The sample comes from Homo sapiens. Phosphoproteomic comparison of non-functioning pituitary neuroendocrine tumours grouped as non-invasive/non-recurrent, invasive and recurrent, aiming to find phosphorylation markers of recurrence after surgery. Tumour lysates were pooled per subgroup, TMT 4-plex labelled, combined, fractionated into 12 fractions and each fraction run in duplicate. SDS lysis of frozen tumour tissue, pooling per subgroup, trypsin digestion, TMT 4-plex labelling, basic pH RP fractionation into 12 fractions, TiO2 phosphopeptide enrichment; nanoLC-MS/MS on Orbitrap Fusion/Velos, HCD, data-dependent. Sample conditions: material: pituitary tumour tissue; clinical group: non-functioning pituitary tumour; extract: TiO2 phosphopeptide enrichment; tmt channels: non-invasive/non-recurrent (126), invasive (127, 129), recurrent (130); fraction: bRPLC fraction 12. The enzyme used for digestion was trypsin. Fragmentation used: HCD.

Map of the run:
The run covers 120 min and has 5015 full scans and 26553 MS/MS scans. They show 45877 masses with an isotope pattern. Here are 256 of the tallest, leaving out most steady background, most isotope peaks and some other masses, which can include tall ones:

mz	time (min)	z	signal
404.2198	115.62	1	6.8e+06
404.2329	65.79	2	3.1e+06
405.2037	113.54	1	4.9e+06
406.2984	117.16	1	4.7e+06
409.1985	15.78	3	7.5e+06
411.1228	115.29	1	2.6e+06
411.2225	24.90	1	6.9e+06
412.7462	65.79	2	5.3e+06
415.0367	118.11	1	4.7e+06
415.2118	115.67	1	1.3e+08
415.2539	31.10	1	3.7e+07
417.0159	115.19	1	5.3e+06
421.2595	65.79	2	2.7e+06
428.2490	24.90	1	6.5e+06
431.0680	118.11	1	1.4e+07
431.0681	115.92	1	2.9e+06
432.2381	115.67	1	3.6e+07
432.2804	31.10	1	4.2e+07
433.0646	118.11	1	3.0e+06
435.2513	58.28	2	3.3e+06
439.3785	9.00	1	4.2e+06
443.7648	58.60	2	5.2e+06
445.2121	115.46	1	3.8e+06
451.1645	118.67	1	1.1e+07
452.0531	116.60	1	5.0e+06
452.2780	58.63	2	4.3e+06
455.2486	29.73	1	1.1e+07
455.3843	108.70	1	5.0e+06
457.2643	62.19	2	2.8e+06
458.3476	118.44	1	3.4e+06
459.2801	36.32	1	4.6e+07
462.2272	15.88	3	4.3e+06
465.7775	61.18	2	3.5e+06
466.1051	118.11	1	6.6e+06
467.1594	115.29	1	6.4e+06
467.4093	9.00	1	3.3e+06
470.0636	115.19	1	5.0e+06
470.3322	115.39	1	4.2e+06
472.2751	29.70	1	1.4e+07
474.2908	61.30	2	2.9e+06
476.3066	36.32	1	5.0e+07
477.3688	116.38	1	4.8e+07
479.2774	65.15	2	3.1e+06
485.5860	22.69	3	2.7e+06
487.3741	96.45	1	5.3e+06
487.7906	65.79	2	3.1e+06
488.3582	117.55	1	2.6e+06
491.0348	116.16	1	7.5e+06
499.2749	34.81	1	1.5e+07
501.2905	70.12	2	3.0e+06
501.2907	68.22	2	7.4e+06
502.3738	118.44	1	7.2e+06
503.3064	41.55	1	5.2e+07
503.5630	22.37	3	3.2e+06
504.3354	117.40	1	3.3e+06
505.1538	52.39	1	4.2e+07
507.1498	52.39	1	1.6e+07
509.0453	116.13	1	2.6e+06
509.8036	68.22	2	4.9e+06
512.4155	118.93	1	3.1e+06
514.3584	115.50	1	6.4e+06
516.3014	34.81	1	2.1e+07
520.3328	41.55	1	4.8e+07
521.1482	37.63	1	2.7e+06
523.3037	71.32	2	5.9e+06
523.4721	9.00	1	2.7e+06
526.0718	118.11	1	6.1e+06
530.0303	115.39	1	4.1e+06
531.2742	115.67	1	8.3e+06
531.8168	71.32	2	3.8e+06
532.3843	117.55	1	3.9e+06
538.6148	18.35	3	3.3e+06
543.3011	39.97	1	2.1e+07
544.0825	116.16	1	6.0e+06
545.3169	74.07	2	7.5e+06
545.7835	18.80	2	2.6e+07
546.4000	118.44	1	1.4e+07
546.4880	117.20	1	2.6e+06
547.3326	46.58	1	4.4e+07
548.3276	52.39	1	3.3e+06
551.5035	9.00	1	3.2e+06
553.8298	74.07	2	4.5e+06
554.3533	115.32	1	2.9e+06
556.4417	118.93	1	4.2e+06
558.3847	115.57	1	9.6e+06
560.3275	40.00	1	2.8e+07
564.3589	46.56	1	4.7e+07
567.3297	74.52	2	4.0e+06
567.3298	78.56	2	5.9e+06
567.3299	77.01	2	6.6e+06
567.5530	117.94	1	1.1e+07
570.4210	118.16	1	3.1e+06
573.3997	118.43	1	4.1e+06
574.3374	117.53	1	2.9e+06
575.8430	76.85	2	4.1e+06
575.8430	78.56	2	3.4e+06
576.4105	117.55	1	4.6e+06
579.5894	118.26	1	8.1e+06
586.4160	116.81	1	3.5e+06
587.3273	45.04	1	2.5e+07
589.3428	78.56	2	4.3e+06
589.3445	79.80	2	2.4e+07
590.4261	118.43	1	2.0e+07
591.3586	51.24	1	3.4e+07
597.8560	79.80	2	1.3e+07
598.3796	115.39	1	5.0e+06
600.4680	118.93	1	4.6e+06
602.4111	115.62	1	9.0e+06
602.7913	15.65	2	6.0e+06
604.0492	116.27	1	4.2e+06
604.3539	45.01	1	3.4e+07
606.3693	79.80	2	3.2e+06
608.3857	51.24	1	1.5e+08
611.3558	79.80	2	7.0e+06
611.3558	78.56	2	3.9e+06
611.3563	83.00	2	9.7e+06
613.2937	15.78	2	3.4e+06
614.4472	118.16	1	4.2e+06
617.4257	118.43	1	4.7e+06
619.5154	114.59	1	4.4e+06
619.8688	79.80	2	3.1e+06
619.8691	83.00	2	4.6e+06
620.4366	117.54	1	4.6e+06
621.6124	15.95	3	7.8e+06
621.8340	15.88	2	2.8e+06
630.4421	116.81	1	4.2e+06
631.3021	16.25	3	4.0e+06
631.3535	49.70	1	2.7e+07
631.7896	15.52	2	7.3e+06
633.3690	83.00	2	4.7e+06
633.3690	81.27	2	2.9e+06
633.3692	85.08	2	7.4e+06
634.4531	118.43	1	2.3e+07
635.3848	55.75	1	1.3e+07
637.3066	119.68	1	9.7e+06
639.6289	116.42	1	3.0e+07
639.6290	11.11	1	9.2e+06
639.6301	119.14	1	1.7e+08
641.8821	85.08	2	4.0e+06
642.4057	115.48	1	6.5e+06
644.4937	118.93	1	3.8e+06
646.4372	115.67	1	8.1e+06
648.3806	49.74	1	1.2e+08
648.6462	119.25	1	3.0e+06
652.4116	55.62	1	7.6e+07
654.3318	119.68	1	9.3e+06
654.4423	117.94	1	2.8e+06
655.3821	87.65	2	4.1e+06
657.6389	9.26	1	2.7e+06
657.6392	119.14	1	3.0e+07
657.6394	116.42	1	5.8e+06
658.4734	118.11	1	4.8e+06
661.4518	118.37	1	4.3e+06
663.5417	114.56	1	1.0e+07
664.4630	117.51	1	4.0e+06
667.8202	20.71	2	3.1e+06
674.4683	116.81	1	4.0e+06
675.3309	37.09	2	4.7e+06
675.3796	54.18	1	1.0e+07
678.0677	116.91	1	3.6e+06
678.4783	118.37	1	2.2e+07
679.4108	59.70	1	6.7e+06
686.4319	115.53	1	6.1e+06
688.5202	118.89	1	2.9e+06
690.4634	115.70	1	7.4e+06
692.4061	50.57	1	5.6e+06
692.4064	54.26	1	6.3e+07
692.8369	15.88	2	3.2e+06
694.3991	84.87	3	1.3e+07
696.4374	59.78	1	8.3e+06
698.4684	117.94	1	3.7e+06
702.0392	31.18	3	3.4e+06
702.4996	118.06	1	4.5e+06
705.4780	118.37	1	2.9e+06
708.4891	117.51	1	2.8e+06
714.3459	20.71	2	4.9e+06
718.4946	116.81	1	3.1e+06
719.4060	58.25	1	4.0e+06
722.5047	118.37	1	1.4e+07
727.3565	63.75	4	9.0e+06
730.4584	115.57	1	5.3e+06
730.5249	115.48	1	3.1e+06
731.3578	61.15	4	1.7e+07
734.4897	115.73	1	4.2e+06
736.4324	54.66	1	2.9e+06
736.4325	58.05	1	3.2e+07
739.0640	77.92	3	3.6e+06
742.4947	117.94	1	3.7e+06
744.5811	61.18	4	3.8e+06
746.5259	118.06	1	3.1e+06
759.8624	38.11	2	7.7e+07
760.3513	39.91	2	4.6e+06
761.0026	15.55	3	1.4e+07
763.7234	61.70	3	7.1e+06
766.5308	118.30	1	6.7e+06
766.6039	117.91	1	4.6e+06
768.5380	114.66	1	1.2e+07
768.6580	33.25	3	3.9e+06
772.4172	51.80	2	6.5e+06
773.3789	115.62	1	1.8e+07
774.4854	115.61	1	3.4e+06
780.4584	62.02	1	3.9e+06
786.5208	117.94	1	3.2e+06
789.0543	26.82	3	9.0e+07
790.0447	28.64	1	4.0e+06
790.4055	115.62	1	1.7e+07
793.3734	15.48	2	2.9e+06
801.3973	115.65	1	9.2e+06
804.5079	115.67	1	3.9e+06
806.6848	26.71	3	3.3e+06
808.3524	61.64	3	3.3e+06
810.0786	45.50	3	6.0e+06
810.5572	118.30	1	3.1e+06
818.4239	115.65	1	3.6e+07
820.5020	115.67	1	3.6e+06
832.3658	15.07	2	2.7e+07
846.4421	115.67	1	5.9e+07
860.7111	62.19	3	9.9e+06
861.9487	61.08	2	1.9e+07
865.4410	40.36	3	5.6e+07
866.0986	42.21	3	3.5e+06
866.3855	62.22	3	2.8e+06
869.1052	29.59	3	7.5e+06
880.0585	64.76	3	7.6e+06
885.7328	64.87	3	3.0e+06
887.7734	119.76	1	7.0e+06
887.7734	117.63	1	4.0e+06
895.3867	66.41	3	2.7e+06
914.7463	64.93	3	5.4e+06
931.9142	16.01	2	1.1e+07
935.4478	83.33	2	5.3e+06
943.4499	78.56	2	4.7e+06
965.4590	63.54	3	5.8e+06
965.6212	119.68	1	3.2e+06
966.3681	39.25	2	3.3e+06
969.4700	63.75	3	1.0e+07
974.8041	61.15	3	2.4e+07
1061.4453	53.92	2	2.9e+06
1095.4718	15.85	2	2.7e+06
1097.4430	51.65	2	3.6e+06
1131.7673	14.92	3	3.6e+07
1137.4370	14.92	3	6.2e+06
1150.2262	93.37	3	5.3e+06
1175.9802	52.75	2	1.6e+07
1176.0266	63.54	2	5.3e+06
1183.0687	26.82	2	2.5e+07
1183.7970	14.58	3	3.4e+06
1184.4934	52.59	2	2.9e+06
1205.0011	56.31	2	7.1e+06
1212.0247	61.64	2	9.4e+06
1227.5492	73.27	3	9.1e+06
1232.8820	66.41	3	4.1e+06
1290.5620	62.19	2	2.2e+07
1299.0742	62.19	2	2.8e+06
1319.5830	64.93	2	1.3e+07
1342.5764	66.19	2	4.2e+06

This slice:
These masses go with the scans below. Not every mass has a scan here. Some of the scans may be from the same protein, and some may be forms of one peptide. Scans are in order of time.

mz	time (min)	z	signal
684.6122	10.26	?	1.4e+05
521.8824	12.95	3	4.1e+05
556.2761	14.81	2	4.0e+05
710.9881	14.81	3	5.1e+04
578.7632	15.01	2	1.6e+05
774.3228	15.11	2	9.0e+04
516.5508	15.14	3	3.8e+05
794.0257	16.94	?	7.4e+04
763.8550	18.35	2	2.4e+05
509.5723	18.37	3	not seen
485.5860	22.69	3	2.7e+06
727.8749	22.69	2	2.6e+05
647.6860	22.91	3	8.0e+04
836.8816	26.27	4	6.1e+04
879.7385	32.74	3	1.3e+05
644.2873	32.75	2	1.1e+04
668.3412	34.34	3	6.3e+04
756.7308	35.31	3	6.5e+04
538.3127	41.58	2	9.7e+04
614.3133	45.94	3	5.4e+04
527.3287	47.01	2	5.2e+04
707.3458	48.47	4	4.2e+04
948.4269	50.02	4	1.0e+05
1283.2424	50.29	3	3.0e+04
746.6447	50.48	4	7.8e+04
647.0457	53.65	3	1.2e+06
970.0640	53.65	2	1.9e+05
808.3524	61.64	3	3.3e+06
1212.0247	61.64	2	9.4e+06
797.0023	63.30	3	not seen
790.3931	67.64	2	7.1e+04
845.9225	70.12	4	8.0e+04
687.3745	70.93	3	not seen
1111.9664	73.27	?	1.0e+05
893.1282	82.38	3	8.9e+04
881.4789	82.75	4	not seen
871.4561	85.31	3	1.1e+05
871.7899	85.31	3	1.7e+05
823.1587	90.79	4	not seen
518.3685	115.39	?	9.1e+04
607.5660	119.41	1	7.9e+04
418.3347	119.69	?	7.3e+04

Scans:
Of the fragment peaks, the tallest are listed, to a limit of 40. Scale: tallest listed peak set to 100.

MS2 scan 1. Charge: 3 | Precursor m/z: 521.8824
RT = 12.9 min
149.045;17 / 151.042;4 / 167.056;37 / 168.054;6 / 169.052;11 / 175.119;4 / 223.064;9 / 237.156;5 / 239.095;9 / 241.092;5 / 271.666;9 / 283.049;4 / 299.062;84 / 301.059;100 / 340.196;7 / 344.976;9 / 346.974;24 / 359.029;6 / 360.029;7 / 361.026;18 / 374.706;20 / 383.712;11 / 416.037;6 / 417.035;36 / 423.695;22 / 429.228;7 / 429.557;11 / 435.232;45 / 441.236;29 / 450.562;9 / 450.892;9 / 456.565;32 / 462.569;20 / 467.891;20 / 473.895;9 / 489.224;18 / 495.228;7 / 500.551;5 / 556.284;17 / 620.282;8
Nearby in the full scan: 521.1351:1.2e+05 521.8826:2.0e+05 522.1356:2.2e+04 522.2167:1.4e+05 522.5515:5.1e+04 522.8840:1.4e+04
ID: (+229.16)-SRS(+79.97)HS(+79.97)PM(+15.99)SNR (confidence 0.65); or (+229.16)-S(+79.97)RSHS(+79.97)PM(+15.99)SNR (confidence 0.20)
Protein: Transformer-2 protein homolog alpha (TRA2A, Q13595)
Assigned peaks, taking the likeliest candidate:
b5-H3PO4++ 423.70
precursor-H3PO4+++ 489.22
y5-CH4SO 556.28
b3-H3PO4++ 271.67
y5 620.28
b4-H3PO4++ 340.20
precursor-CH4SO+++ 500.55
b2++ 237.16
y1 175.12

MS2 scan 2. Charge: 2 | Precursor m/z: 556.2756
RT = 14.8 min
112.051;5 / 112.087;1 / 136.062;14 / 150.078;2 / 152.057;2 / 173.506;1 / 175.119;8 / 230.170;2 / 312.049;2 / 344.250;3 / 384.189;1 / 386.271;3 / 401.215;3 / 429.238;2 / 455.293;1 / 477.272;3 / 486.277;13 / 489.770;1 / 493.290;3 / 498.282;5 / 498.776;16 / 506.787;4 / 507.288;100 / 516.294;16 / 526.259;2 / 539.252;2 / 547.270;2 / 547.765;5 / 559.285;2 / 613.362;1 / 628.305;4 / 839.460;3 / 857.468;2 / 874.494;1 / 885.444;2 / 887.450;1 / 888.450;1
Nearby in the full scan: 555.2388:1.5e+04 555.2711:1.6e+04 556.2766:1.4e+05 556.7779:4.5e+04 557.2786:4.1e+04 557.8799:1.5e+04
ID: (+229.16)-RS(+79.97)ASPER (confidence 0.90); or (+229.16)-RSAS(+79.97)PER (confidence 0.10)
Protein: Serine/arginine-rich splicing factor 7 (SRSF7, Q16629)
Assigned peaks, taking the likeliest candidate:
precursor-H3PO4++ 507.29
y1 175.12
precursor-NH3++ 547.77
y6-H3PO4 628.31
y3 401.22
b6-H3PO4 839.46
b1 386.27
y5 559.29
intact tag 230.17
precursor-H2O++ 547.27
b4-H3PO4 613.36
immonium R-NH3 112.09
b2-H3PO4 455.29
y3-NH3 384.19

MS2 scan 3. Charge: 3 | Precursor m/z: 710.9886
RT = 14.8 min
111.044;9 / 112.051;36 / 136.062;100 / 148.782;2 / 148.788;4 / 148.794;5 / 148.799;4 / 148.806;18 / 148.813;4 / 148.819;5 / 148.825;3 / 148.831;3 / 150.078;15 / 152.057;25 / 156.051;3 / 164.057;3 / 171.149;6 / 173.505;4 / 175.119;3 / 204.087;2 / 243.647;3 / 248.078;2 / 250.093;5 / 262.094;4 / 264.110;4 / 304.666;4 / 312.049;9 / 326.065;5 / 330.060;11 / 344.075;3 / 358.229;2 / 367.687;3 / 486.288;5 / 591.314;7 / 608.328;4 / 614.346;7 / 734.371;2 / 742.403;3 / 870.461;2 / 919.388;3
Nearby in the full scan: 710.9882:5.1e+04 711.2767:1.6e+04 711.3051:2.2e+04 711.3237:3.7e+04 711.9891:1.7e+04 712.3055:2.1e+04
ID: (+229.16)-QQQQQQGEDGS(+79.97)PQAHR (confidence 0.90)
Protein: Androgen receptor (AR, P10275)
Assigned peaks:
b3 614.35
b2 486.29
y5 608.33
y5++ 304.67
b4 742.40
y7-H3PO4++ 367.69
y1 175.12
b1 358.23
y7-H3PO4 734.37
b5 870.46

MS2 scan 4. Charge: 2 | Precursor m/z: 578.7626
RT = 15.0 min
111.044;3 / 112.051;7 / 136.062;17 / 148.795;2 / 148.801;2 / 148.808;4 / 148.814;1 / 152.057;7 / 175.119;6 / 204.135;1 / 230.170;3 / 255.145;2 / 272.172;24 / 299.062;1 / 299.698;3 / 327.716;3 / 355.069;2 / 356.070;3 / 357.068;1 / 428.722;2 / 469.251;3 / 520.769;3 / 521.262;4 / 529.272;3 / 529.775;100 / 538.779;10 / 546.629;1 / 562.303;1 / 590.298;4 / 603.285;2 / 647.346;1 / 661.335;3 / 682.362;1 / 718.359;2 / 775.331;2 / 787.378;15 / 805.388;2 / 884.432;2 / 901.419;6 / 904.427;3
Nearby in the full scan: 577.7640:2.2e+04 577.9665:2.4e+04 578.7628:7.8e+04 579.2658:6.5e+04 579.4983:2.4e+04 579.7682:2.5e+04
ID: (+229.16)-SGSEAGS(+79.97)PR (confidence 0.99)
Protein: RNA polymerase-associated protein CTR9 homolog (CTR9, Q6PD62)
Assigned peaks:
precursor-H3PO4++ 529.78
y2 272.17
b7-H3PO4 787.38
y1 175.12
b4 590.30
b5 661.34
intact tag 230.17
y5-H3PO4 469.25
b8-H3PO4 884.43
b6 718.36
y2-NH3 255.15
a4 562.30

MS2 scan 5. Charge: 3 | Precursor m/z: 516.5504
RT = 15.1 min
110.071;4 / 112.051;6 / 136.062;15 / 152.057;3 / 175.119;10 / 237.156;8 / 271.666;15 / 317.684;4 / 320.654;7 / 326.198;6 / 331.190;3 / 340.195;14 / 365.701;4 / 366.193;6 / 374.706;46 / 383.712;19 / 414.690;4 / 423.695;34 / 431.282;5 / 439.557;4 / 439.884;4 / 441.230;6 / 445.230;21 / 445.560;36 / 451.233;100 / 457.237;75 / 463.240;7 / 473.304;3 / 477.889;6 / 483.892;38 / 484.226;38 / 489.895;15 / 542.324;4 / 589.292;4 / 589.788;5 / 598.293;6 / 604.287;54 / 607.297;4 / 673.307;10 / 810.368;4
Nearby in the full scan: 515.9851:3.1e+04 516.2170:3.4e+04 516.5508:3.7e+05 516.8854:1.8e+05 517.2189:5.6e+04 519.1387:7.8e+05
ID: (+229.16)-SRS(+79.97)HS(+79.97)PMSNR (confidence 0.98)
Protein: Transformer-2 protein homolog alpha (TRA2A, Q13595)
Assigned peaks:
y5 604.29
precursor-H3PO4+++ isotope 484.23
precursor-H3PO4+++ 483.89
b5-H3PO4++ 423.70
b3-H3PO4++ 271.67
b4-H3PO4++ 340.20
y6-H3PO4 673.31
y1 175.12
b2++ 237.16
b3++ 320.65
b3-H3PO4 542.32
y7-H3PO4 810.37
immonium H 110.07
b2 473.30

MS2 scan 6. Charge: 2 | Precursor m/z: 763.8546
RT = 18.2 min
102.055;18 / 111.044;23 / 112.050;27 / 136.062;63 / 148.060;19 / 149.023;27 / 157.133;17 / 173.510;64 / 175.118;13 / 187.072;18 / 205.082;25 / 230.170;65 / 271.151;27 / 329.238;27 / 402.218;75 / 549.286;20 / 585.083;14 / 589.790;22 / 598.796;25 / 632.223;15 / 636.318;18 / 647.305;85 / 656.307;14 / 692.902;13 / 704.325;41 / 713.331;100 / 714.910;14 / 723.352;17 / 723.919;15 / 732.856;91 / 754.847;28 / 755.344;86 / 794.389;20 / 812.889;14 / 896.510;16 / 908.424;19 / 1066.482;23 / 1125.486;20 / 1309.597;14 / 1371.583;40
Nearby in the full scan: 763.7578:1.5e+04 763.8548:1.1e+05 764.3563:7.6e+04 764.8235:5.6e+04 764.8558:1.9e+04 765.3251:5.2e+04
ID: (+229.16)-GDFSSANNRDNT (confidence 0.99)
Protein: Fibrinogen alpha chain (FGA, P02671)
Assigned peaks:
precursor-NH3++ 755.34
b10++ 647.31
b2 402.22
intact tag 230.17
b11++ 704.33
precursor-H2O++ 754.85
b9++ 589.79
b6 794.39
y10 1125.49
b3 549.29
b7 908.42
b4 636.32
y1-H2O 102.06
b5 723.35

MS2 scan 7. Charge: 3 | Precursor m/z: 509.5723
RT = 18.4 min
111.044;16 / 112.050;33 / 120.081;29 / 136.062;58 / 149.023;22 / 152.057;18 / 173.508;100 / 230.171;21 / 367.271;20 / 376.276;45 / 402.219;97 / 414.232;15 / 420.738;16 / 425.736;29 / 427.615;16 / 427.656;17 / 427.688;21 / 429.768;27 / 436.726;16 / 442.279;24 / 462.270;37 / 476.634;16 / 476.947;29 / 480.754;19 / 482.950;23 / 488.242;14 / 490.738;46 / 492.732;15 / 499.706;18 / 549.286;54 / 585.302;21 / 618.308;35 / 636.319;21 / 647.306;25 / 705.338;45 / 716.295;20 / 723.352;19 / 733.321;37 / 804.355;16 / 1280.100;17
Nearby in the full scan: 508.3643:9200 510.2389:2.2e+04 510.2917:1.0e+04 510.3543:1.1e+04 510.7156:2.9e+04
Same neutral mass as scan 6, in a different charge state and at about the same time. Shared peaks include that scan's b2, b3, b4, b5 and b10++.
ID: (+229.16)-GDFSSANNRDNT (confidence 0.99)
Protein: Fibrinogen alpha chain (FGA, P02671)
Assigned peaks:
b2 402.22
b3 549.29
b5-H2O 705.34
y6 733.32
b4-H2O 618.31
immonium F 120.08
b10++ 647.31
b4 636.32
intact tag 230.17
y6-NH3 716.30
b5 723.35
y7 804.36

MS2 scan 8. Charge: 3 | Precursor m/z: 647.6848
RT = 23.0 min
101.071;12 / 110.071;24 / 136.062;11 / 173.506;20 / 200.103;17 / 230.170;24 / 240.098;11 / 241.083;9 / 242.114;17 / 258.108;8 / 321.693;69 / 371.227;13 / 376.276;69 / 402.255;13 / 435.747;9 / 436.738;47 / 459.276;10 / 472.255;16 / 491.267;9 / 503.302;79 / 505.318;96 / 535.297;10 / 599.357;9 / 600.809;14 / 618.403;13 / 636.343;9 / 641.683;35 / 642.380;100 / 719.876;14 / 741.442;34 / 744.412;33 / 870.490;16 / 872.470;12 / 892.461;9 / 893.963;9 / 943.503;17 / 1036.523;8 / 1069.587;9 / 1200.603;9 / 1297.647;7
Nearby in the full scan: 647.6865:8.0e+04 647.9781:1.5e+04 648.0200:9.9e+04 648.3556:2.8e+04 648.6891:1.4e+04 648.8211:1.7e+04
ID: (+229.16)-TATP(+15.99)QQAQEVHEK(+229.16) (confidence 0.75)
Protein: Triosephosphate isomerase (TPI1, P60174), if the peptide is right
Assigned peaks:
y3 642.38
y2 505.32
b3 503.30
y1 376.28
y3++ 321.69
precursor-H2O+++ 641.68
y4 741.44
b5 744.41
intact tag 230.17
immonium H 110.07
b7 943.50
internal P(+15.99)Q 242.11
internal QA 200.10
y5 870.49
y10++ 719.88
b2 402.26
y4++ 371.23
b6 872.47
immonium Q 101.07
internal QE-H2O 240.10
y7++ 535.30
y7 1069.59
y5++ 435.75
b9 1200.60
y6-NH3++ 491.27
internal QE 258.11

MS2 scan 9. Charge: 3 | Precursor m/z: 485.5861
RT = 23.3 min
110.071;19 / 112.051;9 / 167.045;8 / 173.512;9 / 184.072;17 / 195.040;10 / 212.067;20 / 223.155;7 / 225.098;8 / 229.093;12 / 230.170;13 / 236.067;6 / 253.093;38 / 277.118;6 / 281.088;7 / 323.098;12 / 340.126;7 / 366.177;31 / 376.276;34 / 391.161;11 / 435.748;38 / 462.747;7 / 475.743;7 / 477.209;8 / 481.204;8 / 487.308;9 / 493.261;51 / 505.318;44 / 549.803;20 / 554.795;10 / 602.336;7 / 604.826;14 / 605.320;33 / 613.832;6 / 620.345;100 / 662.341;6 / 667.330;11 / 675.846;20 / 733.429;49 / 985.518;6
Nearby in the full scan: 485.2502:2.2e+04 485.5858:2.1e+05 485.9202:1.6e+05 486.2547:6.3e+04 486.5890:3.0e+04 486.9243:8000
ID: NNQIDHIDEK(+229.16) (confidence 0.99)
Protein: Lumican (LUM, P51884)
Assigned peaks:
y3 620.35
y6++ 493.26
y4 733.43
y2 505.32
internal DH 253.09
y5++ 435.75
y1 376.28
y8-NH3++ 605.32
internal IDH 366.18
y7++ 549.80
b2-NH3 212.07
immonium H 110.07
y8-H2O++ 604.83
intact tag 230.17
b2 229.09
y2-H2O 487.31
internal DHID 481.20
internal DH-CO 225.10
y3-H2O 602.34
b3-NH3 340.13
y8++ 613.83
y6 985.52
y9-NH3++ 662.34

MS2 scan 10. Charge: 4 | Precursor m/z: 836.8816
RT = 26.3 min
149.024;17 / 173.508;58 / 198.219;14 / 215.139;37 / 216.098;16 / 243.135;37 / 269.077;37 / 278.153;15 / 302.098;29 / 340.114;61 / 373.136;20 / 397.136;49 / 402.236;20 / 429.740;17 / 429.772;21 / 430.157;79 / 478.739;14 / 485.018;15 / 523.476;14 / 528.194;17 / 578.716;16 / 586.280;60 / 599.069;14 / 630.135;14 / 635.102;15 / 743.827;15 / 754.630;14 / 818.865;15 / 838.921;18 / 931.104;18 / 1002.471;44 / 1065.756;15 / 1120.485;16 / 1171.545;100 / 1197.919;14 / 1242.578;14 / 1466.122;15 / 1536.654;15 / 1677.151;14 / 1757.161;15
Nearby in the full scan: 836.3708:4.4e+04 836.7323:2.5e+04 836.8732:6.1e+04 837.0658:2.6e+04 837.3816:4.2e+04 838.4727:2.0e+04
ID: no confident match

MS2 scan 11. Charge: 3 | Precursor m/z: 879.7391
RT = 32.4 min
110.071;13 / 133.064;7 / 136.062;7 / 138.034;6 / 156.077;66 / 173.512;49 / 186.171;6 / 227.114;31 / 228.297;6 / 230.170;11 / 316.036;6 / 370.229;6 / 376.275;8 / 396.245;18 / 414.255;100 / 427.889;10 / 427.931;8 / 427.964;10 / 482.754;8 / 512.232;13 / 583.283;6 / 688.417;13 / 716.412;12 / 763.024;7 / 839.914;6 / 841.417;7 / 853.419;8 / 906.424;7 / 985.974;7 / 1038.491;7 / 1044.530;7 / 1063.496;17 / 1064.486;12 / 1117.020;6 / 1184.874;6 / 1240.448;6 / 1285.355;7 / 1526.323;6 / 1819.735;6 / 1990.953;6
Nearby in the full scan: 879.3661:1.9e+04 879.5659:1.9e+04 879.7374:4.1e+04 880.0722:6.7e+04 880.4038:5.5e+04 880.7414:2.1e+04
ID: (+229.16)-TT(+79.97)PPPGRPPAPSSEEEDGEAVAH (confidence 0.50); or (+229.16)-T(+79.97)TPPPGRPPAPSSEEEDGEAVAH (confidence 0.10)
Protein: Protein LRATD2 (LRATD2, Q96KN1), if the peptide is right
Assigned peaks, taking the likeliest candidate:
b2-H3PO4 414.26
y1 156.08
y2 227.11
y21++ 1063.50
immonium H 110.07
b2 512.23
intact tag 230.17
b14++ 841.42
y6 583.28

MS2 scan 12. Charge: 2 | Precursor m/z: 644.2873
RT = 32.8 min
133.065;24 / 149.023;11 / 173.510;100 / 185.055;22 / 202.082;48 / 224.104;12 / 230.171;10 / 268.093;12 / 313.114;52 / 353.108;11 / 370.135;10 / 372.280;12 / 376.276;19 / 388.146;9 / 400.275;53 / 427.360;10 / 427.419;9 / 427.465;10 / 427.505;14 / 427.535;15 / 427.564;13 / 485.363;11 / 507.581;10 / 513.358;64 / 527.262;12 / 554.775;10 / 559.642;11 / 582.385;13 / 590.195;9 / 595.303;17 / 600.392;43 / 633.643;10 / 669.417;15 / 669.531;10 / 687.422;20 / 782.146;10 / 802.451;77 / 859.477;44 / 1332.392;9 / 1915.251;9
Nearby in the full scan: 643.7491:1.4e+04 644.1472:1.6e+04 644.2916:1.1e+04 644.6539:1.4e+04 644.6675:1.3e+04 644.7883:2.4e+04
ID: (+229.16)-GIISSDGES(+79.97)N (confidence 0.99)
Protein: HIRA-interacting protein 3 (HIRIP3, Q9BW71)
Assigned peaks:
b6 802.45
b3 513.36
b2 400.28
y2-H3PO4 202.08
b7 859.48
b4 600.39
b5 687.42
precursor-H3PO4++ 595.30
b5-H2O 669.42
b4-H2O 582.39
a2 372.28
a3 485.36
intact tag 230.17
y4-H3PO4 388.15

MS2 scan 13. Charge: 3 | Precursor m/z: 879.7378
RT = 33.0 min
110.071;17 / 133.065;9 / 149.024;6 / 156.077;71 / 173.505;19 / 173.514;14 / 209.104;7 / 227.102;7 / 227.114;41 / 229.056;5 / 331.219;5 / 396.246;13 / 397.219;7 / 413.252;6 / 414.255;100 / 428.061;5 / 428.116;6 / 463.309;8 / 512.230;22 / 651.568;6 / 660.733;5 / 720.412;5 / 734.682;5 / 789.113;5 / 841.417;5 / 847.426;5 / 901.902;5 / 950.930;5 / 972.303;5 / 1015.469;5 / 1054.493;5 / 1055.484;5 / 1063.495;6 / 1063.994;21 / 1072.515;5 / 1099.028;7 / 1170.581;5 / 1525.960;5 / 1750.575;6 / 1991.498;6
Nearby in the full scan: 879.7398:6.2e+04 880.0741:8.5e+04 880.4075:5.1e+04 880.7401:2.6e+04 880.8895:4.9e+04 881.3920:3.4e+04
ID: (+229.16)-TT(+79.97)PPPGRPPAPSSEEEDGEAVAH (confidence 0.90)
Protein: Protein LRATD2 (LRATD2, Q96KN1)
Assigned peaks:
b2-H3PO4 414.26
y1 156.08
y2 227.11
b2 512.23
immonium H 110.07
y4 397.22
y2-H2O 209.10
y21++ 1063.50
b1 331.22
y21-H2O++ 1054.49
b14++ 841.42

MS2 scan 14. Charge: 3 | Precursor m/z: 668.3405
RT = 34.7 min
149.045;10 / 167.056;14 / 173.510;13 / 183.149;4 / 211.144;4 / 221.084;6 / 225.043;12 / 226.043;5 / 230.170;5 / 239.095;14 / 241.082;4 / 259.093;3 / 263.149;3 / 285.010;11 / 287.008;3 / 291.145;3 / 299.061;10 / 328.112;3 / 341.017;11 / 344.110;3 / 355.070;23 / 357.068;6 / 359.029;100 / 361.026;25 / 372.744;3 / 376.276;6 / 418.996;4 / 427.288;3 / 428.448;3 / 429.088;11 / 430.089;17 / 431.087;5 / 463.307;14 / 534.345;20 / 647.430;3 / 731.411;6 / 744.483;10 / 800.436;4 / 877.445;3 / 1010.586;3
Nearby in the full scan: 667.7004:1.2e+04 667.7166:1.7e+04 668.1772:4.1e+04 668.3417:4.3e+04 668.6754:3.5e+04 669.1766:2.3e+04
ID: (+42.01)-SESSSK(+229.16)SS(+79.97)QPLASK(+229.16) (confidence 0.55); or (+42.01)-SESSSK(+229.16)S(+79.97)SQPLASK(+229.16) (confidence 0.35)
Protein: High mobility group protein HMG-I/HMG-Y (HMGA1, P17096)
Assigned peaks, taking the likeliest candidate:
y3 534.35
y2 463.31
y5 744.48
y1 376.28
intact tag 230.17
b2-H2O 241.08
b6 877.45
y4 647.43
b2 259.09
b3-H2O 328.11
y5++ 372.74

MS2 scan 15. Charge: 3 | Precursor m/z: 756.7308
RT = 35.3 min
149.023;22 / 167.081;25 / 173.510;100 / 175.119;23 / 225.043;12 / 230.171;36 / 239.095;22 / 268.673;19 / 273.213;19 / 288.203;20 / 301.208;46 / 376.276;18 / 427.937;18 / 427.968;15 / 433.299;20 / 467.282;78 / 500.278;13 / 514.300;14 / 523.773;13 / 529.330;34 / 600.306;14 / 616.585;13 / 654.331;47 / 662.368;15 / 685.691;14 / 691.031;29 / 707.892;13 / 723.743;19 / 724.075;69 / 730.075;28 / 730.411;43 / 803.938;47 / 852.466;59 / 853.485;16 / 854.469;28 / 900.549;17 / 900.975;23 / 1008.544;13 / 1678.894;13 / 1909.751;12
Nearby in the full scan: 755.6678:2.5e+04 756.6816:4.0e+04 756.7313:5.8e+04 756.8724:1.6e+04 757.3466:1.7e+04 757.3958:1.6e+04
ID: (+229.16)-APS(+79.97)PPPPGSEAAPSPSK(+229.16)R (confidence 0.90)
Protein: Scavenger receptor class F member 2 (SCARF2, Q96GP6)
Assigned peaks:
b3-H3PO4 467.28
precursor-H3PO4+++ 724.08
y15++ 852.47
y14++ 803.94
b1 301.21
intact tag 230.17
y1 175.12
a1 273.21
y6 900.55

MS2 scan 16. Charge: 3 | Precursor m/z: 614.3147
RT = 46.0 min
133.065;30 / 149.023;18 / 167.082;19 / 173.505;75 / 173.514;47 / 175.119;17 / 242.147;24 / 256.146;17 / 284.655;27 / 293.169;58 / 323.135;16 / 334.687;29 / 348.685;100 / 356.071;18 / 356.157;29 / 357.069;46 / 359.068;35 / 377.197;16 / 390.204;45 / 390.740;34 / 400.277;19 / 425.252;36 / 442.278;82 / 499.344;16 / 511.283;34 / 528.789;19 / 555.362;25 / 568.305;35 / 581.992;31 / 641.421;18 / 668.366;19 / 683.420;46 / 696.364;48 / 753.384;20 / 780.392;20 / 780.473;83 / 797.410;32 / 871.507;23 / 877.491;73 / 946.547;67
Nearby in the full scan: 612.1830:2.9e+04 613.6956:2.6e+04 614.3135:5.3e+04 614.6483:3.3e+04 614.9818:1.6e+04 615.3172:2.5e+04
ID: (+229.16)-GSHGQTPS(+79.97)PGALPLGR (confidence 0.90); or (+229.16)-GSHGQT(+79.97)PSPGALPLGR (confidence 0.05)
Protein: Synapsin-1 (SYN1, P17600)
Assigned peaks, taking the likeliest candidate:
b5++ 348.69
y8 780.47
y4 442.28
y10-H3PO4 946.55
b5 696.36
y7 683.42
b6-H2O++ 390.20
y4-NH3 425.25
b4 568.31
y8++ 390.74
b3 511.28
b6 797.41
b4++ 284.66
y5 555.36
b6-NH3 780.39
a5 668.37
y1 175.12
b3++ 256.15

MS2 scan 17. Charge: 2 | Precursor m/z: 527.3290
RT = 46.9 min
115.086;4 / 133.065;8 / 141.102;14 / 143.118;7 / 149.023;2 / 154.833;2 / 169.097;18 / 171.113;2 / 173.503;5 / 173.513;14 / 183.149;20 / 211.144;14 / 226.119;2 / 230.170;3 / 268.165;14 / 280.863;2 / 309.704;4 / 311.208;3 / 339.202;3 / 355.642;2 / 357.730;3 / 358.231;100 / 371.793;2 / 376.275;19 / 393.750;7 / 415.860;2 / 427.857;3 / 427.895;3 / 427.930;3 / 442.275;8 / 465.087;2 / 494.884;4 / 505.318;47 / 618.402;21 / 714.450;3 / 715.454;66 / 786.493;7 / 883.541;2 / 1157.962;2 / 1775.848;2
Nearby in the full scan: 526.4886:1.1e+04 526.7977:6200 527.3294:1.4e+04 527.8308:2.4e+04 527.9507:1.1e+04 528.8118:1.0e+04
ID: GLPAPIEK(+229.16) (confidence 0.98)
Protein: Immunoglobulin heavy constant gamma 2 (IGHG2, P01859) (or a close relative)
Assigned peaks:
y4++ 358.23
y4 715.45
y2 505.32
y3 618.40
internal LP-CO 183.15
y1 376.28
internal PA 169.10
internal PA-CO 141.10
b3 268.17
internal LP 211.14
y6++ 442.28
a2 143.12
y5 786.49
y5++ 393.75
b4 339.20
intact tag 230.17
a4 311.21
b2 171.11
y6 883.54

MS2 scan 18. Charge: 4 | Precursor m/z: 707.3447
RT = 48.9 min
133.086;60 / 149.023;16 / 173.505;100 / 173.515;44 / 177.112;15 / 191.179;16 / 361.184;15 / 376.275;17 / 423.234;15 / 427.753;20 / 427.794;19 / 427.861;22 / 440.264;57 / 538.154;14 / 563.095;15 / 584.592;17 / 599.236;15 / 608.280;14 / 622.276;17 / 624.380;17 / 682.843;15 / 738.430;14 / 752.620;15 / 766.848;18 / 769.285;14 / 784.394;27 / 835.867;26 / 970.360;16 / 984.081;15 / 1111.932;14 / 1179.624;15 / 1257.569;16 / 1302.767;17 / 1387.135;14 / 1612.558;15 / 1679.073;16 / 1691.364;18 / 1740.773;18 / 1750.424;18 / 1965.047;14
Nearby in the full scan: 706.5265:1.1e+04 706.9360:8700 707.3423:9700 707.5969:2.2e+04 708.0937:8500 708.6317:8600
ID: (+229.16)-ASPGHSPHY(+79.97)FAASSPTSPNALPPAR (confidence 0.55)
Protein: Nuclear pore membrane glycoprotein 210 (NUP210, Q8TEM1), if the peptide is right
Assigned peaks:
y4 440.26
b12++ 766.85
b9++ 622.28
y6 624.38
precursor-H3PO4++++ 682.84
y4-NH3 423.23
y7 738.43

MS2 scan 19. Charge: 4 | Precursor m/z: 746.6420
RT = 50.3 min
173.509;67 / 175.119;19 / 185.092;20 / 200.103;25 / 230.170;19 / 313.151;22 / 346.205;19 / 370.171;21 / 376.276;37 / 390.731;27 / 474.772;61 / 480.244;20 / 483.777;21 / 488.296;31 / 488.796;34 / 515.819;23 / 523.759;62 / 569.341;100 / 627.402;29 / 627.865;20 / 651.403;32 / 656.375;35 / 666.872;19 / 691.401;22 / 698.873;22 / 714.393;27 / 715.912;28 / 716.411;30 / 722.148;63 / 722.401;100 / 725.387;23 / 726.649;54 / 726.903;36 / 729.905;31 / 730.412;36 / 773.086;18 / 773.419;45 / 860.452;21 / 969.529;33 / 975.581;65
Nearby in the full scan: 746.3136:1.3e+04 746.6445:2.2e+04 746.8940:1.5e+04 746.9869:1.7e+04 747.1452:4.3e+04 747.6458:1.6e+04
ID: (+229.16)-K(+229.16)APSTSHSGFPPVAN(+0.98)GPRS(+79.97)PPSLR (confidence 0.65)
Protein: Microtubule-associated protein 1S (MAP1S, Q66K74), if the peptide is right
Assigned peaks:
precursor-H3PO4++++ isotope 722.40
y5 569.34
precursor-H3PO4++++ 722.15
y9++ 523.76
y9-H3PO4++ 474.77
b10++ isotope 730.41
b9++ 656.38
b15++ 969.53
b10++ 729.91
y14-H3PO4++ 714.39
b6++ 515.82
b8++ 627.87
internal PPVAN(+0.98) 480.24
y1 175.12
intact tag 230.17

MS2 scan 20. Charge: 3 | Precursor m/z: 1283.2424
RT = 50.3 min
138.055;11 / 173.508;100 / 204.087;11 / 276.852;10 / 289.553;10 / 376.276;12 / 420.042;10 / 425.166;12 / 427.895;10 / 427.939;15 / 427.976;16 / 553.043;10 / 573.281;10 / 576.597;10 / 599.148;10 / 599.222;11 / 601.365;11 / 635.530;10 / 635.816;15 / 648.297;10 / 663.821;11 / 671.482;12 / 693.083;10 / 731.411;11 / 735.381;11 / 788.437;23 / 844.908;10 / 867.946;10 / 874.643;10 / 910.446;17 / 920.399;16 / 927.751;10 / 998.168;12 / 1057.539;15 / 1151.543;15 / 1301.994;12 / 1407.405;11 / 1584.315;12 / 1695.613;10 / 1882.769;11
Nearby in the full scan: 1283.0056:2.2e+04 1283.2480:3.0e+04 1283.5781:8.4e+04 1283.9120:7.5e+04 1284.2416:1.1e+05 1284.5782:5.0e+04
ID: (+229.16)-GGGGDM(+15.99)AEPSEAGDAPPDDGPPGELGPDGPDGPEEK(+229.16) (confidence 0.60)
Protein: U1 small nuclear ribonucleoprotein 70 kDa (SNRNP70, P08621), if the peptide is right
Assigned peaks:
y5 788.44
y16++ 910.45
b8 920.40
y8 1057.54
internal PPDD 425.17
y1 376.28
y11++ 663.82
y4 731.41
b5 573.28

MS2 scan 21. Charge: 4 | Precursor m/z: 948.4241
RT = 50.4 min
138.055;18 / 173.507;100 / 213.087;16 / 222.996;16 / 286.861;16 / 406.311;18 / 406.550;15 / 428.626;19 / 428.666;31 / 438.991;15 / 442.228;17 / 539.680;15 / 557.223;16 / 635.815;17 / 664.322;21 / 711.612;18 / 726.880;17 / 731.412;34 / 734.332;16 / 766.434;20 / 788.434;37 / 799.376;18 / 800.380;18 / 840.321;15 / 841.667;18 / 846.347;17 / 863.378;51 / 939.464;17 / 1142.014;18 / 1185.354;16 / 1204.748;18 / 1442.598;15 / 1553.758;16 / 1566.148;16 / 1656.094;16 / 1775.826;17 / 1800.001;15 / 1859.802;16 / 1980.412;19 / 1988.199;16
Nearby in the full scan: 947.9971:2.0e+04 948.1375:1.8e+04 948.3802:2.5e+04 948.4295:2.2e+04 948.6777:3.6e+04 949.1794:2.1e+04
ID: (+229.16)-GGGDM(+15.99)AEPSEAGDAPPDDGPPGELGPDGPDGPEEK(+229.16) (confidence 0.60)
Protein: U1 small nuclear ribonucleoprotein 70 kDa (SNRNP70, P08621), if the peptide is right
Assigned peaks:
b7 863.38
y5 788.43
y4 731.41
b7-CH4SO isotope 800.38
b7-CH4SO 799.38
y21-H2O++ 1142.01
b6 734.33

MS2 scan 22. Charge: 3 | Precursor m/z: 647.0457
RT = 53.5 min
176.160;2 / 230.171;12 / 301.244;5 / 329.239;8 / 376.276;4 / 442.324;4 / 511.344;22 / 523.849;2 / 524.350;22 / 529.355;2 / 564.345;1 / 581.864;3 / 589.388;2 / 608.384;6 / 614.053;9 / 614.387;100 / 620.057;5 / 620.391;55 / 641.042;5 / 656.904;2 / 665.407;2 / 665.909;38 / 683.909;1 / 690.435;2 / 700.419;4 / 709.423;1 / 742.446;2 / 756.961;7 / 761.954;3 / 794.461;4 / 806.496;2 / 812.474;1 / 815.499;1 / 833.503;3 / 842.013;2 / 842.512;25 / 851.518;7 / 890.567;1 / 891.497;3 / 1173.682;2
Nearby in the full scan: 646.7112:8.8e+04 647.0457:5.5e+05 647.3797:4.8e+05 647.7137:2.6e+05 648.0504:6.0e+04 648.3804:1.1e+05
ID: (+229.16)-VLS(+79.97)PADK(+229.16)TNVK(+229.16) (confidence 0.99)
Protein: Hemoglobin subunit alpha (HBA1, P69905) (or a close relative)
Assigned peaks:
precursor-H3PO4+++ 614.39
y8++ 665.91
b3-H3PO4 511.34
y5++ 524.35
intact tag 230.17
b1 329.24
y10-H3PO4++ 756.96
precursor-H2O+++ 641.04
a1 301.24
b2 442.32
y9-H3PO4++ 700.42
b6-H3PO4 794.46
y1 376.28
y6++ 581.86
y8-H2O++ 656.90
y4 690.44
y3 589.39
b9-H3PO4++ 683.91

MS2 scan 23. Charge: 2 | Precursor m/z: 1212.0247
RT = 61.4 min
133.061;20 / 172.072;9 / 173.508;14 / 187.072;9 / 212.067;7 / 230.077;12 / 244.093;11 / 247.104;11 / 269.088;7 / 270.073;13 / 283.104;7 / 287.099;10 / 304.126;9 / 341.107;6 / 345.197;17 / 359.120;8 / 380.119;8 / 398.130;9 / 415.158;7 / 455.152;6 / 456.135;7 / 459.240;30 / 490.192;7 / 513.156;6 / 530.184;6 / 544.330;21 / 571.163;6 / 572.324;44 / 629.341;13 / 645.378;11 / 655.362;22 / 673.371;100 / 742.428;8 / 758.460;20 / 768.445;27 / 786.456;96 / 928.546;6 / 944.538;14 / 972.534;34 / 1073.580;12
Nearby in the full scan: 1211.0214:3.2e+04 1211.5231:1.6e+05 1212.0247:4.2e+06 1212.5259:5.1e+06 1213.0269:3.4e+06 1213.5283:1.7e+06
ID: (+229.16)-DNLTLWTSDQQDDDGGEGNN (confidence 0.99)
Protein: 14-3-3 protein gamma (YWHAG, P61981)
Assigned peaks:
b4 673.37
b5 786.46
b3 572.32
b6 972.53
b2 459.24
b5-H2O 768.45
b4-H2O 655.36
a3 544.33
a5 758.46
y1 133.06
b1 345.20
a6 944.54
b7 1073.58
y2-NH3 230.08
internal DQ 244.09
y2 247.10
a4 645.38
y3-NH3 287.10
y3 304.13
internal GE 187.07
internal GN 172.07
internal QDD 359.12
y4-H2O 415.16
y5 490.19
y6-NH3 530.18

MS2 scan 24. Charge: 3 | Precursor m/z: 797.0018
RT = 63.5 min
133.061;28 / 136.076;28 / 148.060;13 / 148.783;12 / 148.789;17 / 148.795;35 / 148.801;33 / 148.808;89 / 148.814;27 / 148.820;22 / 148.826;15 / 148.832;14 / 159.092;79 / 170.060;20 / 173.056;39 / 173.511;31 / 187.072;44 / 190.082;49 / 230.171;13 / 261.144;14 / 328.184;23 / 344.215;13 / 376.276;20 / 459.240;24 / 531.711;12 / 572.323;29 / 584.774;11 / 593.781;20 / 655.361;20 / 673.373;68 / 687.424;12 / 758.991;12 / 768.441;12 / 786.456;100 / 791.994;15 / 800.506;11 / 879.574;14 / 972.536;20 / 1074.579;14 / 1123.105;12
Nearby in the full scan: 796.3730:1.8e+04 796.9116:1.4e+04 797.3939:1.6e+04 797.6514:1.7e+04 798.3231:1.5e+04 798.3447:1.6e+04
Relative to scan 23, the neutral mass is about 34.05 Da lighter. Shared peaks include that scan's b2, b3, b4, b5, b6 and y1.
ID: (+229.16)-DNLTLWTS(+79.97)DQQDDDGGEGN (confidence 0.60); or (+229.16)-DNLTLWT(+79.97)SDQQDDDGGEGN (confidence 0.25)
Protein: 14-3-3 protein gamma (YWHAG, P61981)
Assigned peaks, taking the likeliest candidate:
b5 786.46
immonium W 159.09
b4 673.37
y2 190.08
internal GE 187.07
y2-NH3 173.06
b3 572.32
y1 133.06
b2 459.24
b4-H2O 655.36
b6 972.54
intact tag 230.17
b5-H2O 768.44

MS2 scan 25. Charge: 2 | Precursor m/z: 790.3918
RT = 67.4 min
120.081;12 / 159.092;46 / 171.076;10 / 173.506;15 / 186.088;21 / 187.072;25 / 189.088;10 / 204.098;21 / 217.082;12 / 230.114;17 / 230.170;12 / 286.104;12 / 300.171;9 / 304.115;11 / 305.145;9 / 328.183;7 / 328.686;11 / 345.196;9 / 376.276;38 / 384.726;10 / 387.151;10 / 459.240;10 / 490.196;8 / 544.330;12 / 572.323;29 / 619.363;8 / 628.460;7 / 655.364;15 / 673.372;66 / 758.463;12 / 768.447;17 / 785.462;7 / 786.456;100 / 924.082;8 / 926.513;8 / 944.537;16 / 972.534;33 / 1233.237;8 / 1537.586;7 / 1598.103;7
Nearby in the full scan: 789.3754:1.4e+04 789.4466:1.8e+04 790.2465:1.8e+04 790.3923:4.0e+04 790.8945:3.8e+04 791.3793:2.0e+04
ID: (+229.16)-DNLTLWTSDTQG (confidence 0.99)
Protein: 14-3-3 protein zeta/delta (YWHAZ, P63104)
Assigned peaks:
b5 786.46
b4 673.37
immonium W 159.09
b6 972.53
b3 572.32
y2-NH3 187.07
y2 204.10
y2-H2O 186.09
internal TQ 230.11
b5-H2O 768.45
a6 944.54
b4-H2O 655.36
a5 758.46
a3 544.33
internal TSD-H2O 286.10
internal DT 217.08
intact tag 230.17
internal TSD 304.12
internal TS 189.09
internal TS-H2O 171.08
b2 459.24
y3 305.15
b1 345.20
internal LW 300.17
internal WTSD 490.20

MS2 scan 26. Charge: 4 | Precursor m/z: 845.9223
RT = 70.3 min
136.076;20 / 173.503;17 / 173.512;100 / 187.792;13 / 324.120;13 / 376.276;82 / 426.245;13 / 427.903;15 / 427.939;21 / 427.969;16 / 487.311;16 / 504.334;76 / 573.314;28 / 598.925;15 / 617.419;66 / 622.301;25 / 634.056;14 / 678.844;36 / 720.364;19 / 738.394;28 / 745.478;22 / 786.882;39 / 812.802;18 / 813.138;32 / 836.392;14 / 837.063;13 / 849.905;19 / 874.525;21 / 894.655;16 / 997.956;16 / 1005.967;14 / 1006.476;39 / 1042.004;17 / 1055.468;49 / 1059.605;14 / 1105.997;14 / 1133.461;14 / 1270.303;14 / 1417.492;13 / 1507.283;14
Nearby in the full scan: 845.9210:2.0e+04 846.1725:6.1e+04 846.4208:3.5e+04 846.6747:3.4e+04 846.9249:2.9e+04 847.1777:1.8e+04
ID: (+229.16)-SSK(+229.16)S(+79.97)AEDLTDGSYDDVLNAEQLQK(+229.16) (confidence 0.35); or (+229.16)-S(+79.97)SK(+229.16)SAEDLTDGSYDDVLNAEQLQK(+229.16) (confidence 0.30); or (+229.16)-SS(+79.97)K(+229.16)SAEDLTDGSYDDVLNAEQLQK(+229.16) (confidence 0.25)
Protein: Isoform 2 of Armadillo repeat-containing protein 10 (ARMC10, Q8N2F6-2) (or a close relative)
Assigned peaks, taking the likeliest candidate:
y1 376.28
y2 504.33
y3 617.42
b15++ 1055.47
b10++ 786.88
b15-H3PO4++ 1006.48
b8++ 678.84
b7-H3PO4++ 573.31
b7++ 622.30
y4 745.48
y5 874.53
immonium Y 136.08
b12-H2O++ 849.91
b9-H2O++ 720.36
y2-NH3 487.31
b14++ 997.96
y7 1059.61

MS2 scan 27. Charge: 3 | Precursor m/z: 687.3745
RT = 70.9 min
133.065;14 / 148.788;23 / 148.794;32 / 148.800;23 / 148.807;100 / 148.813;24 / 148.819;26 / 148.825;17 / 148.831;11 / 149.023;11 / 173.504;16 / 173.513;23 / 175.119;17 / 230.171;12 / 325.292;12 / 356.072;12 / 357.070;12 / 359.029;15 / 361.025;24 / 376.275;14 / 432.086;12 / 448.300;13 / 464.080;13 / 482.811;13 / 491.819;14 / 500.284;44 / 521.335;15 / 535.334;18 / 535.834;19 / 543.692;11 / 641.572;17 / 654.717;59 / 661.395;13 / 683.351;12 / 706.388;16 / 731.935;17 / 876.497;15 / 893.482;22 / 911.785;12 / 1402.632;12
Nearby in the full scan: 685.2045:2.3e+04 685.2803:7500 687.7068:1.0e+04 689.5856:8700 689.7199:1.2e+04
ID: (+229.16)-RIPSIVSSPLNS(+79.97)PLDR (confidence 0.90)
Protein: Nuclear pore complex protein Nup153 (NUP153, P49790)
Assigned peaks:
precursor-H3PO4+++ 654.72
y4 500.28
y8-H3PO4 893.48
b8++ isotope 535.83
b8++ 535.33
b12-H3PO4++ 731.94
y1 175.12
b7++ 491.82
b6++ 448.30
b7-H2O++ 482.81
y6-H3PO4 683.35
intact tag 230.17

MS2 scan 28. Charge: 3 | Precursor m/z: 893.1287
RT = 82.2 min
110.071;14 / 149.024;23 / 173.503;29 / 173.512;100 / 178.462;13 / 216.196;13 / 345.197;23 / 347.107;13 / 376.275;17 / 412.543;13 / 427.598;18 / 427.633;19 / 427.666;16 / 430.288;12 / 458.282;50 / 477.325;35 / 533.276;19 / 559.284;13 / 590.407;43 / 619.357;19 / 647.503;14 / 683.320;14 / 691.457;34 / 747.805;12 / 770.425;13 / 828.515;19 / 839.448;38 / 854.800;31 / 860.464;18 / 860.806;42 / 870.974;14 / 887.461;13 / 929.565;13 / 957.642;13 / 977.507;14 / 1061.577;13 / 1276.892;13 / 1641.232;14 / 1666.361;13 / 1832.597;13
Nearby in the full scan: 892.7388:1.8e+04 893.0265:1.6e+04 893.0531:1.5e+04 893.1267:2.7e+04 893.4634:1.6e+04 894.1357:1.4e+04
ID: (+229.16)-DIPTNS(+79.97)PELEETLTHTITK(+229.16) (confidence 0.98)
Protein: Kininogen-1 (KNG1, P01042)
Assigned peaks:
b2 458.28
y3 590.41
b6-H3PO4 839.45
y2 477.33
y4 691.46
b1 345.20
y5 828.52
precursor-H3PO4+++ 860.46
y1 376.28
y13++ 870.97
immonium H 110.07
b5 770.43
y6 929.57
y17-H3PO4++ 1061.58
precursor-NH3+++ 887.46
a2 430.29

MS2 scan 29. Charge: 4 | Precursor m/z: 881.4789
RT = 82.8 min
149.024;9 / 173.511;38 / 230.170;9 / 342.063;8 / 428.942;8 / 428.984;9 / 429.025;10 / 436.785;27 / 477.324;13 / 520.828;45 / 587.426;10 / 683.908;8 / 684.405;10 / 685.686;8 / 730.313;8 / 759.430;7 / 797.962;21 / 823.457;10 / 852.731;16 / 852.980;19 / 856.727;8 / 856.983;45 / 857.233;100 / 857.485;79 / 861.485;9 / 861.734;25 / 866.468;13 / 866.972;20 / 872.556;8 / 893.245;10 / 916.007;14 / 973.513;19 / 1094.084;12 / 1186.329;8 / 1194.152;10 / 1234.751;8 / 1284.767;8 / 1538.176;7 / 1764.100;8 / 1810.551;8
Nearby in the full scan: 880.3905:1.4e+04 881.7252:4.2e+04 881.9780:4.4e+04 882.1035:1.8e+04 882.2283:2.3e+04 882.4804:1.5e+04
ID: (+229.16)-K(+229.16)LGDVS(+79.97)PTQIDVSQFGSFK(+229.16)EDTK(+229.16) (confidence 0.90)
Protein: Microtubule-associated protein 1B (MAP1B, P46821)
Assigned peaks:
precursor-H3PO4++++ isotope 857.23
precursor-H3PO4++++ 2nd isotope 857.49
b6-H3PO4++ 520.83
precursor-H3PO4++++ 856.98
b4++ 436.79
b11-H3PO4++ 797.96
y11++ isotope 866.97
y13++ 973.51
y12++ 916.01
y2 477.32
y11++ 866.47
y15++ 1094.08
b1 587.43
b9-H3PO4++ isotope 684.41
intact tag 230.17
b4 872.56
b9-H3PO4++ 683.91

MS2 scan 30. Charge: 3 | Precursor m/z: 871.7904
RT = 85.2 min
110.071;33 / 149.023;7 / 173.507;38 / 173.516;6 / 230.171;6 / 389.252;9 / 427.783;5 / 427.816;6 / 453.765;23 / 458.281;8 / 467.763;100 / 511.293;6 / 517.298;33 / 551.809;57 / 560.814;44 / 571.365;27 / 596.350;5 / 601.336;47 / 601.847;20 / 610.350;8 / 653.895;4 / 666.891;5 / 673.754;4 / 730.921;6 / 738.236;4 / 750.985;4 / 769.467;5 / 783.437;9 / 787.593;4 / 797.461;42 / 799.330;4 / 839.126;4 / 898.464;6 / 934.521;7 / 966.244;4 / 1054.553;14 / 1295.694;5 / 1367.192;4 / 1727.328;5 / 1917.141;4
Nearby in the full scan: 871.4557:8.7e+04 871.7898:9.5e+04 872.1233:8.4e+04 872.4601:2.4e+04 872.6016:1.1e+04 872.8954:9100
ID: (+229.16)-EVLPEHVSVLQGVDLS(+79.97)PDITR picked at isotope +1 (confidence 0.99)
Protein: EPM2A-interacting protein 1 (EPM2AIP1, Q7L775)
Assigned peaks:
b6++ 467.76
b8-H2O++ 551.81
y5 601.34
b8++ 560.81
b5 797.46
b7++ 517.30
immonium H 110.07
b3 571.37
y10-H3PO4 1054.55
y3 389.25
y7-H3PO4 783.44
b2 458.28
b9++ 610.35
b6 934.52
intact tag 230.17
y8-H3PO4 898.46
b11++ 730.92
b10++ 666.89
a5 769.47
y12-H3PO4 1295.69

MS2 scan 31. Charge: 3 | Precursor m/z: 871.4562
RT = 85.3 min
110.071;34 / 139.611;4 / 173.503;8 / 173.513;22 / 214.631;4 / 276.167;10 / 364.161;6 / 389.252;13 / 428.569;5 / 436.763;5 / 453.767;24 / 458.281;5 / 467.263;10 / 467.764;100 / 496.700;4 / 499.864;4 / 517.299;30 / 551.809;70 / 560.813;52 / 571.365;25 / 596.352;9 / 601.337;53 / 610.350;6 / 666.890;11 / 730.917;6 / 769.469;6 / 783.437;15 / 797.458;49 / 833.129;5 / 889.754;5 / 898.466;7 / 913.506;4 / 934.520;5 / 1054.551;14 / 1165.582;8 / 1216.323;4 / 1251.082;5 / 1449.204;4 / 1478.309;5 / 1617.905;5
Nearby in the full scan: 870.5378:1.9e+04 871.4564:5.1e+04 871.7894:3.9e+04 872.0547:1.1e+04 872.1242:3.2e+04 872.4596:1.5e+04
ID: (+229.16)-EVLPEHVSVLQGVDLS(+79.97)PDITR (confidence 0.99)
Protein: EPM2A-interacting protein 1 (EPM2AIP1, Q7L775)
Assigned peaks:
b6++ 467.76
b8-H2O++ 551.81
y5 601.34
b8++ 560.81
b5 797.46
immonium H 110.07
b7++ 517.30
b3 571.37
y7-H3PO4 783.44
y10-H3PO4 1054.55
y3 389.25
b10++ 666.89
y2 276.17
y8-H3PO4 898.47
b11++ 730.92
internal PEH 364.16
b9++ 610.35
a5 769.47
b6 934.52
b2 458.28

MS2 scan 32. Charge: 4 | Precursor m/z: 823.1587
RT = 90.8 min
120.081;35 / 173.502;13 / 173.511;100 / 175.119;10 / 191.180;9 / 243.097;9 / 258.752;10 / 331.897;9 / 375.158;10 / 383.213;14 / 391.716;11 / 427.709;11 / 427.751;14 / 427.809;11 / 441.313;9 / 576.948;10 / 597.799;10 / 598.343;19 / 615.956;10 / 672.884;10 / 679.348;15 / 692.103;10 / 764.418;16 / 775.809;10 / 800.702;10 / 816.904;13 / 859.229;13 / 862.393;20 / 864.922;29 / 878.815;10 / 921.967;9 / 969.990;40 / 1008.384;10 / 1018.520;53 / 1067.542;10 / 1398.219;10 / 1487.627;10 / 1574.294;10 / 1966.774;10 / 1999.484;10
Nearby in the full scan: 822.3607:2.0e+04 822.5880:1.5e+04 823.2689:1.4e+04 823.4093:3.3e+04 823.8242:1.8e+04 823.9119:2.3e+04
ID: (+229.16)-GELS(+79.97)PSFLNPPLPPSIDDRDLSTEEVR (confidence 0.60)
Protein: Microtubule-associated protein 1A (MAP1A, P78559), if the peptide is right
Assigned peaks:
y18++ 1018.52
y17++ 969.99
immonium F 120.08
y15++ 864.92
b6-H2O 862.39
b4-H3PO4 598.34
y18+++ 679.35
y15+++ 576.95
y1 175.12

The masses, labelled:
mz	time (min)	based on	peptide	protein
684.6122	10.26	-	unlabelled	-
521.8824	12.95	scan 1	(+229.16)-SRS(+79.97)HS(+79.97)PM(+15.99)SNR (site uncertain)	TRA2A
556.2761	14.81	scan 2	(+229.16)-RS(+79.97)ASPER (site uncertain)	SRSF7
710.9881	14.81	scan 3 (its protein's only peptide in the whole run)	(+229.16)-QQQQQQGEDGS(+79.97)PQAHR	AR (rests on one peptide)
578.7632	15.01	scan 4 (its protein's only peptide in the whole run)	(+229.16)-SGSEAGS(+79.97)PR	CTR9 (rests on one peptide)
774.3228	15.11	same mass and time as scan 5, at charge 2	(+229.16)-SRS(+79.97)HS(+79.97)PMSNR	TRA2A
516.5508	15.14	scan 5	(+229.16)-SRS(+79.97)HS(+79.97)PMSNR	TRA2A
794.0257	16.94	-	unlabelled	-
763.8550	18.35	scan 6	(+229.16)-GDFSSANNRDNT	FGA
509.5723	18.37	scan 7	(+229.16)-GDFSSANNRDNT	FGA
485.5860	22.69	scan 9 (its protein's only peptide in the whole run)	NNQIDHIDEK(+229.16)	LUM (rests on one peptide)
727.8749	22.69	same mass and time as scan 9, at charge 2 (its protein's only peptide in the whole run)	NNQIDHIDEK(+229.16)	LUM (rests on one peptide)
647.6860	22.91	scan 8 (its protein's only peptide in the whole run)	(+229.16)-TATP(+15.99)QQAQEVHEK(+229.16) (uncertain)	TPI1, if the peptide is right (rests on one peptide)
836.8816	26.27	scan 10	unlabelled	-
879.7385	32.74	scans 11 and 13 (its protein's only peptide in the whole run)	(+229.16)-TT(+79.97)PPPGRPPAPSSEEEDGEAVAH	LRATD2 (rests on one peptide)
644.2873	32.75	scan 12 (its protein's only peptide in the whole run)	(+229.16)-GIISSDGES(+79.97)N	HIRIP3 (rests on one peptide)
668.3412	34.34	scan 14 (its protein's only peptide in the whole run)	(+42.01)-SESSSK(+229.16)SS(+79.97)QPLASK(+229.16) (site uncertain)	HMGA1 (rests on one peptide)
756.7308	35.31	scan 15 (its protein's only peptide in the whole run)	(+229.16)-APS(+79.97)PPPPGSEAAPSPSK(+229.16)R	SCARF2 (rests on one peptide)
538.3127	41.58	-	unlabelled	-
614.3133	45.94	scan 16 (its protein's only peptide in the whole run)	(+229.16)-GSHGQTPS(+79.97)PGALPLGR (site uncertain)	SYN1 (rests on one peptide)
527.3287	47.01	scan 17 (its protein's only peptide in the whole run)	GLPAPIEK(+229.16)	IGHG2 (or a close relative) (rests on one peptide)
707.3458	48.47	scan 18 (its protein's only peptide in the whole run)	(+229.16)-ASPGHSPHY(+79.97)FAASSPTSPNALPPAR (uncertain)	NUP210, if the peptide is right (rests on one peptide)
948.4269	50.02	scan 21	(+229.16)-GGGDM(+15.99)AEPSEAGDAPPDDGPPGELGPDGPDGPEEK(+229.16) (uncertain)	SNRNP70, if the peptide is right
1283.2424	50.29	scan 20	(+229.16)-GGGGDM(+15.99)AEPSEAGDAPPDDGPPGELGPDGPDGPEEK(+229.16) (uncertain)	SNRNP70, if the peptide is right
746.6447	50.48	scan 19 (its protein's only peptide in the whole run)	(+229.16)-K(+229.16)APSTSHSGFPPVAN(+0.98)GPRS(+79.97)PPSLR (uncertain)	MAP1S, if the peptide is right (rests on one peptide)
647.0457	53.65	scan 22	(+229.16)-VLS(+79.97)PADK(+229.16)TNVK(+229.16)	HBA1 (or a close relative)
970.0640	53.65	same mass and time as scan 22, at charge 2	(+229.16)-VLS(+79.97)PADK(+229.16)TNVK(+229.16)	HBA1 (or a close relative)
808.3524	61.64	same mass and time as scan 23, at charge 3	(+229.16)-DNLTLWTSDQQDDDGGEGNN	YWHAG
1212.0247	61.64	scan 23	(+229.16)-DNLTLWTSDQQDDDGGEGNN	YWHAG
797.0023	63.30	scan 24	(+229.16)-DNLTLWTS(+79.97)DQQDDDGGEGN (site uncertain)	YWHAG
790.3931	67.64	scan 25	(+229.16)-DNLTLWTSDTQG	YWHAZ
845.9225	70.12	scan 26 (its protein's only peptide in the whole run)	(+229.16)-SSK(+229.16)S(+79.97)AEDLTDGSYDDVLNAEQLQK(+229.16) (site uncertain)	ARMC10 (or a close relative) (rests on one peptide)
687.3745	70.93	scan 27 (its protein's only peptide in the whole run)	(+229.16)-RIPSIVSSPLNS(+79.97)PLDR	NUP153 (rests on one peptide)
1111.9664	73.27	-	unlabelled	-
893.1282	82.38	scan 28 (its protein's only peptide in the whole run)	(+229.16)-DIPTNS(+79.97)PELEETLTHTITK(+229.16)	KNG1 (rests on one peptide)
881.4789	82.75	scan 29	(+229.16)-K(+229.16)LGDVS(+79.97)PTQIDVSQFGSFK(+229.16)EDTK(+229.16)	MAP1B
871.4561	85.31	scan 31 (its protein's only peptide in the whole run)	(+229.16)-EVLPEHVSVLQGVDLS(+79.97)PDITR	EPM2AIP1 (rests on one peptide)
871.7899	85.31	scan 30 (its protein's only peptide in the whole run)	(+229.16)-EVLPEHVSVLQGVDLS(+79.97)PDITR picked at isotope +1	EPM2AIP1 (rests on one peptide)
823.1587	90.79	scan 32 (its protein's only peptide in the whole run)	(+229.16)-GELS(+79.97)PSFLNPPLPPSIDDRDLSTEEVR (uncertain)	MAP1A, if the peptide is right (rests on one peptide)
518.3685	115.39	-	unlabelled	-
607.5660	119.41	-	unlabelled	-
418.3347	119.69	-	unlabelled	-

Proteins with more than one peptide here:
- Scans 23 and 24: 2 peptides of 14-3-3 protein gamma (YWHAG, P61981). These scans cover residues 228-247 of its 247 residues.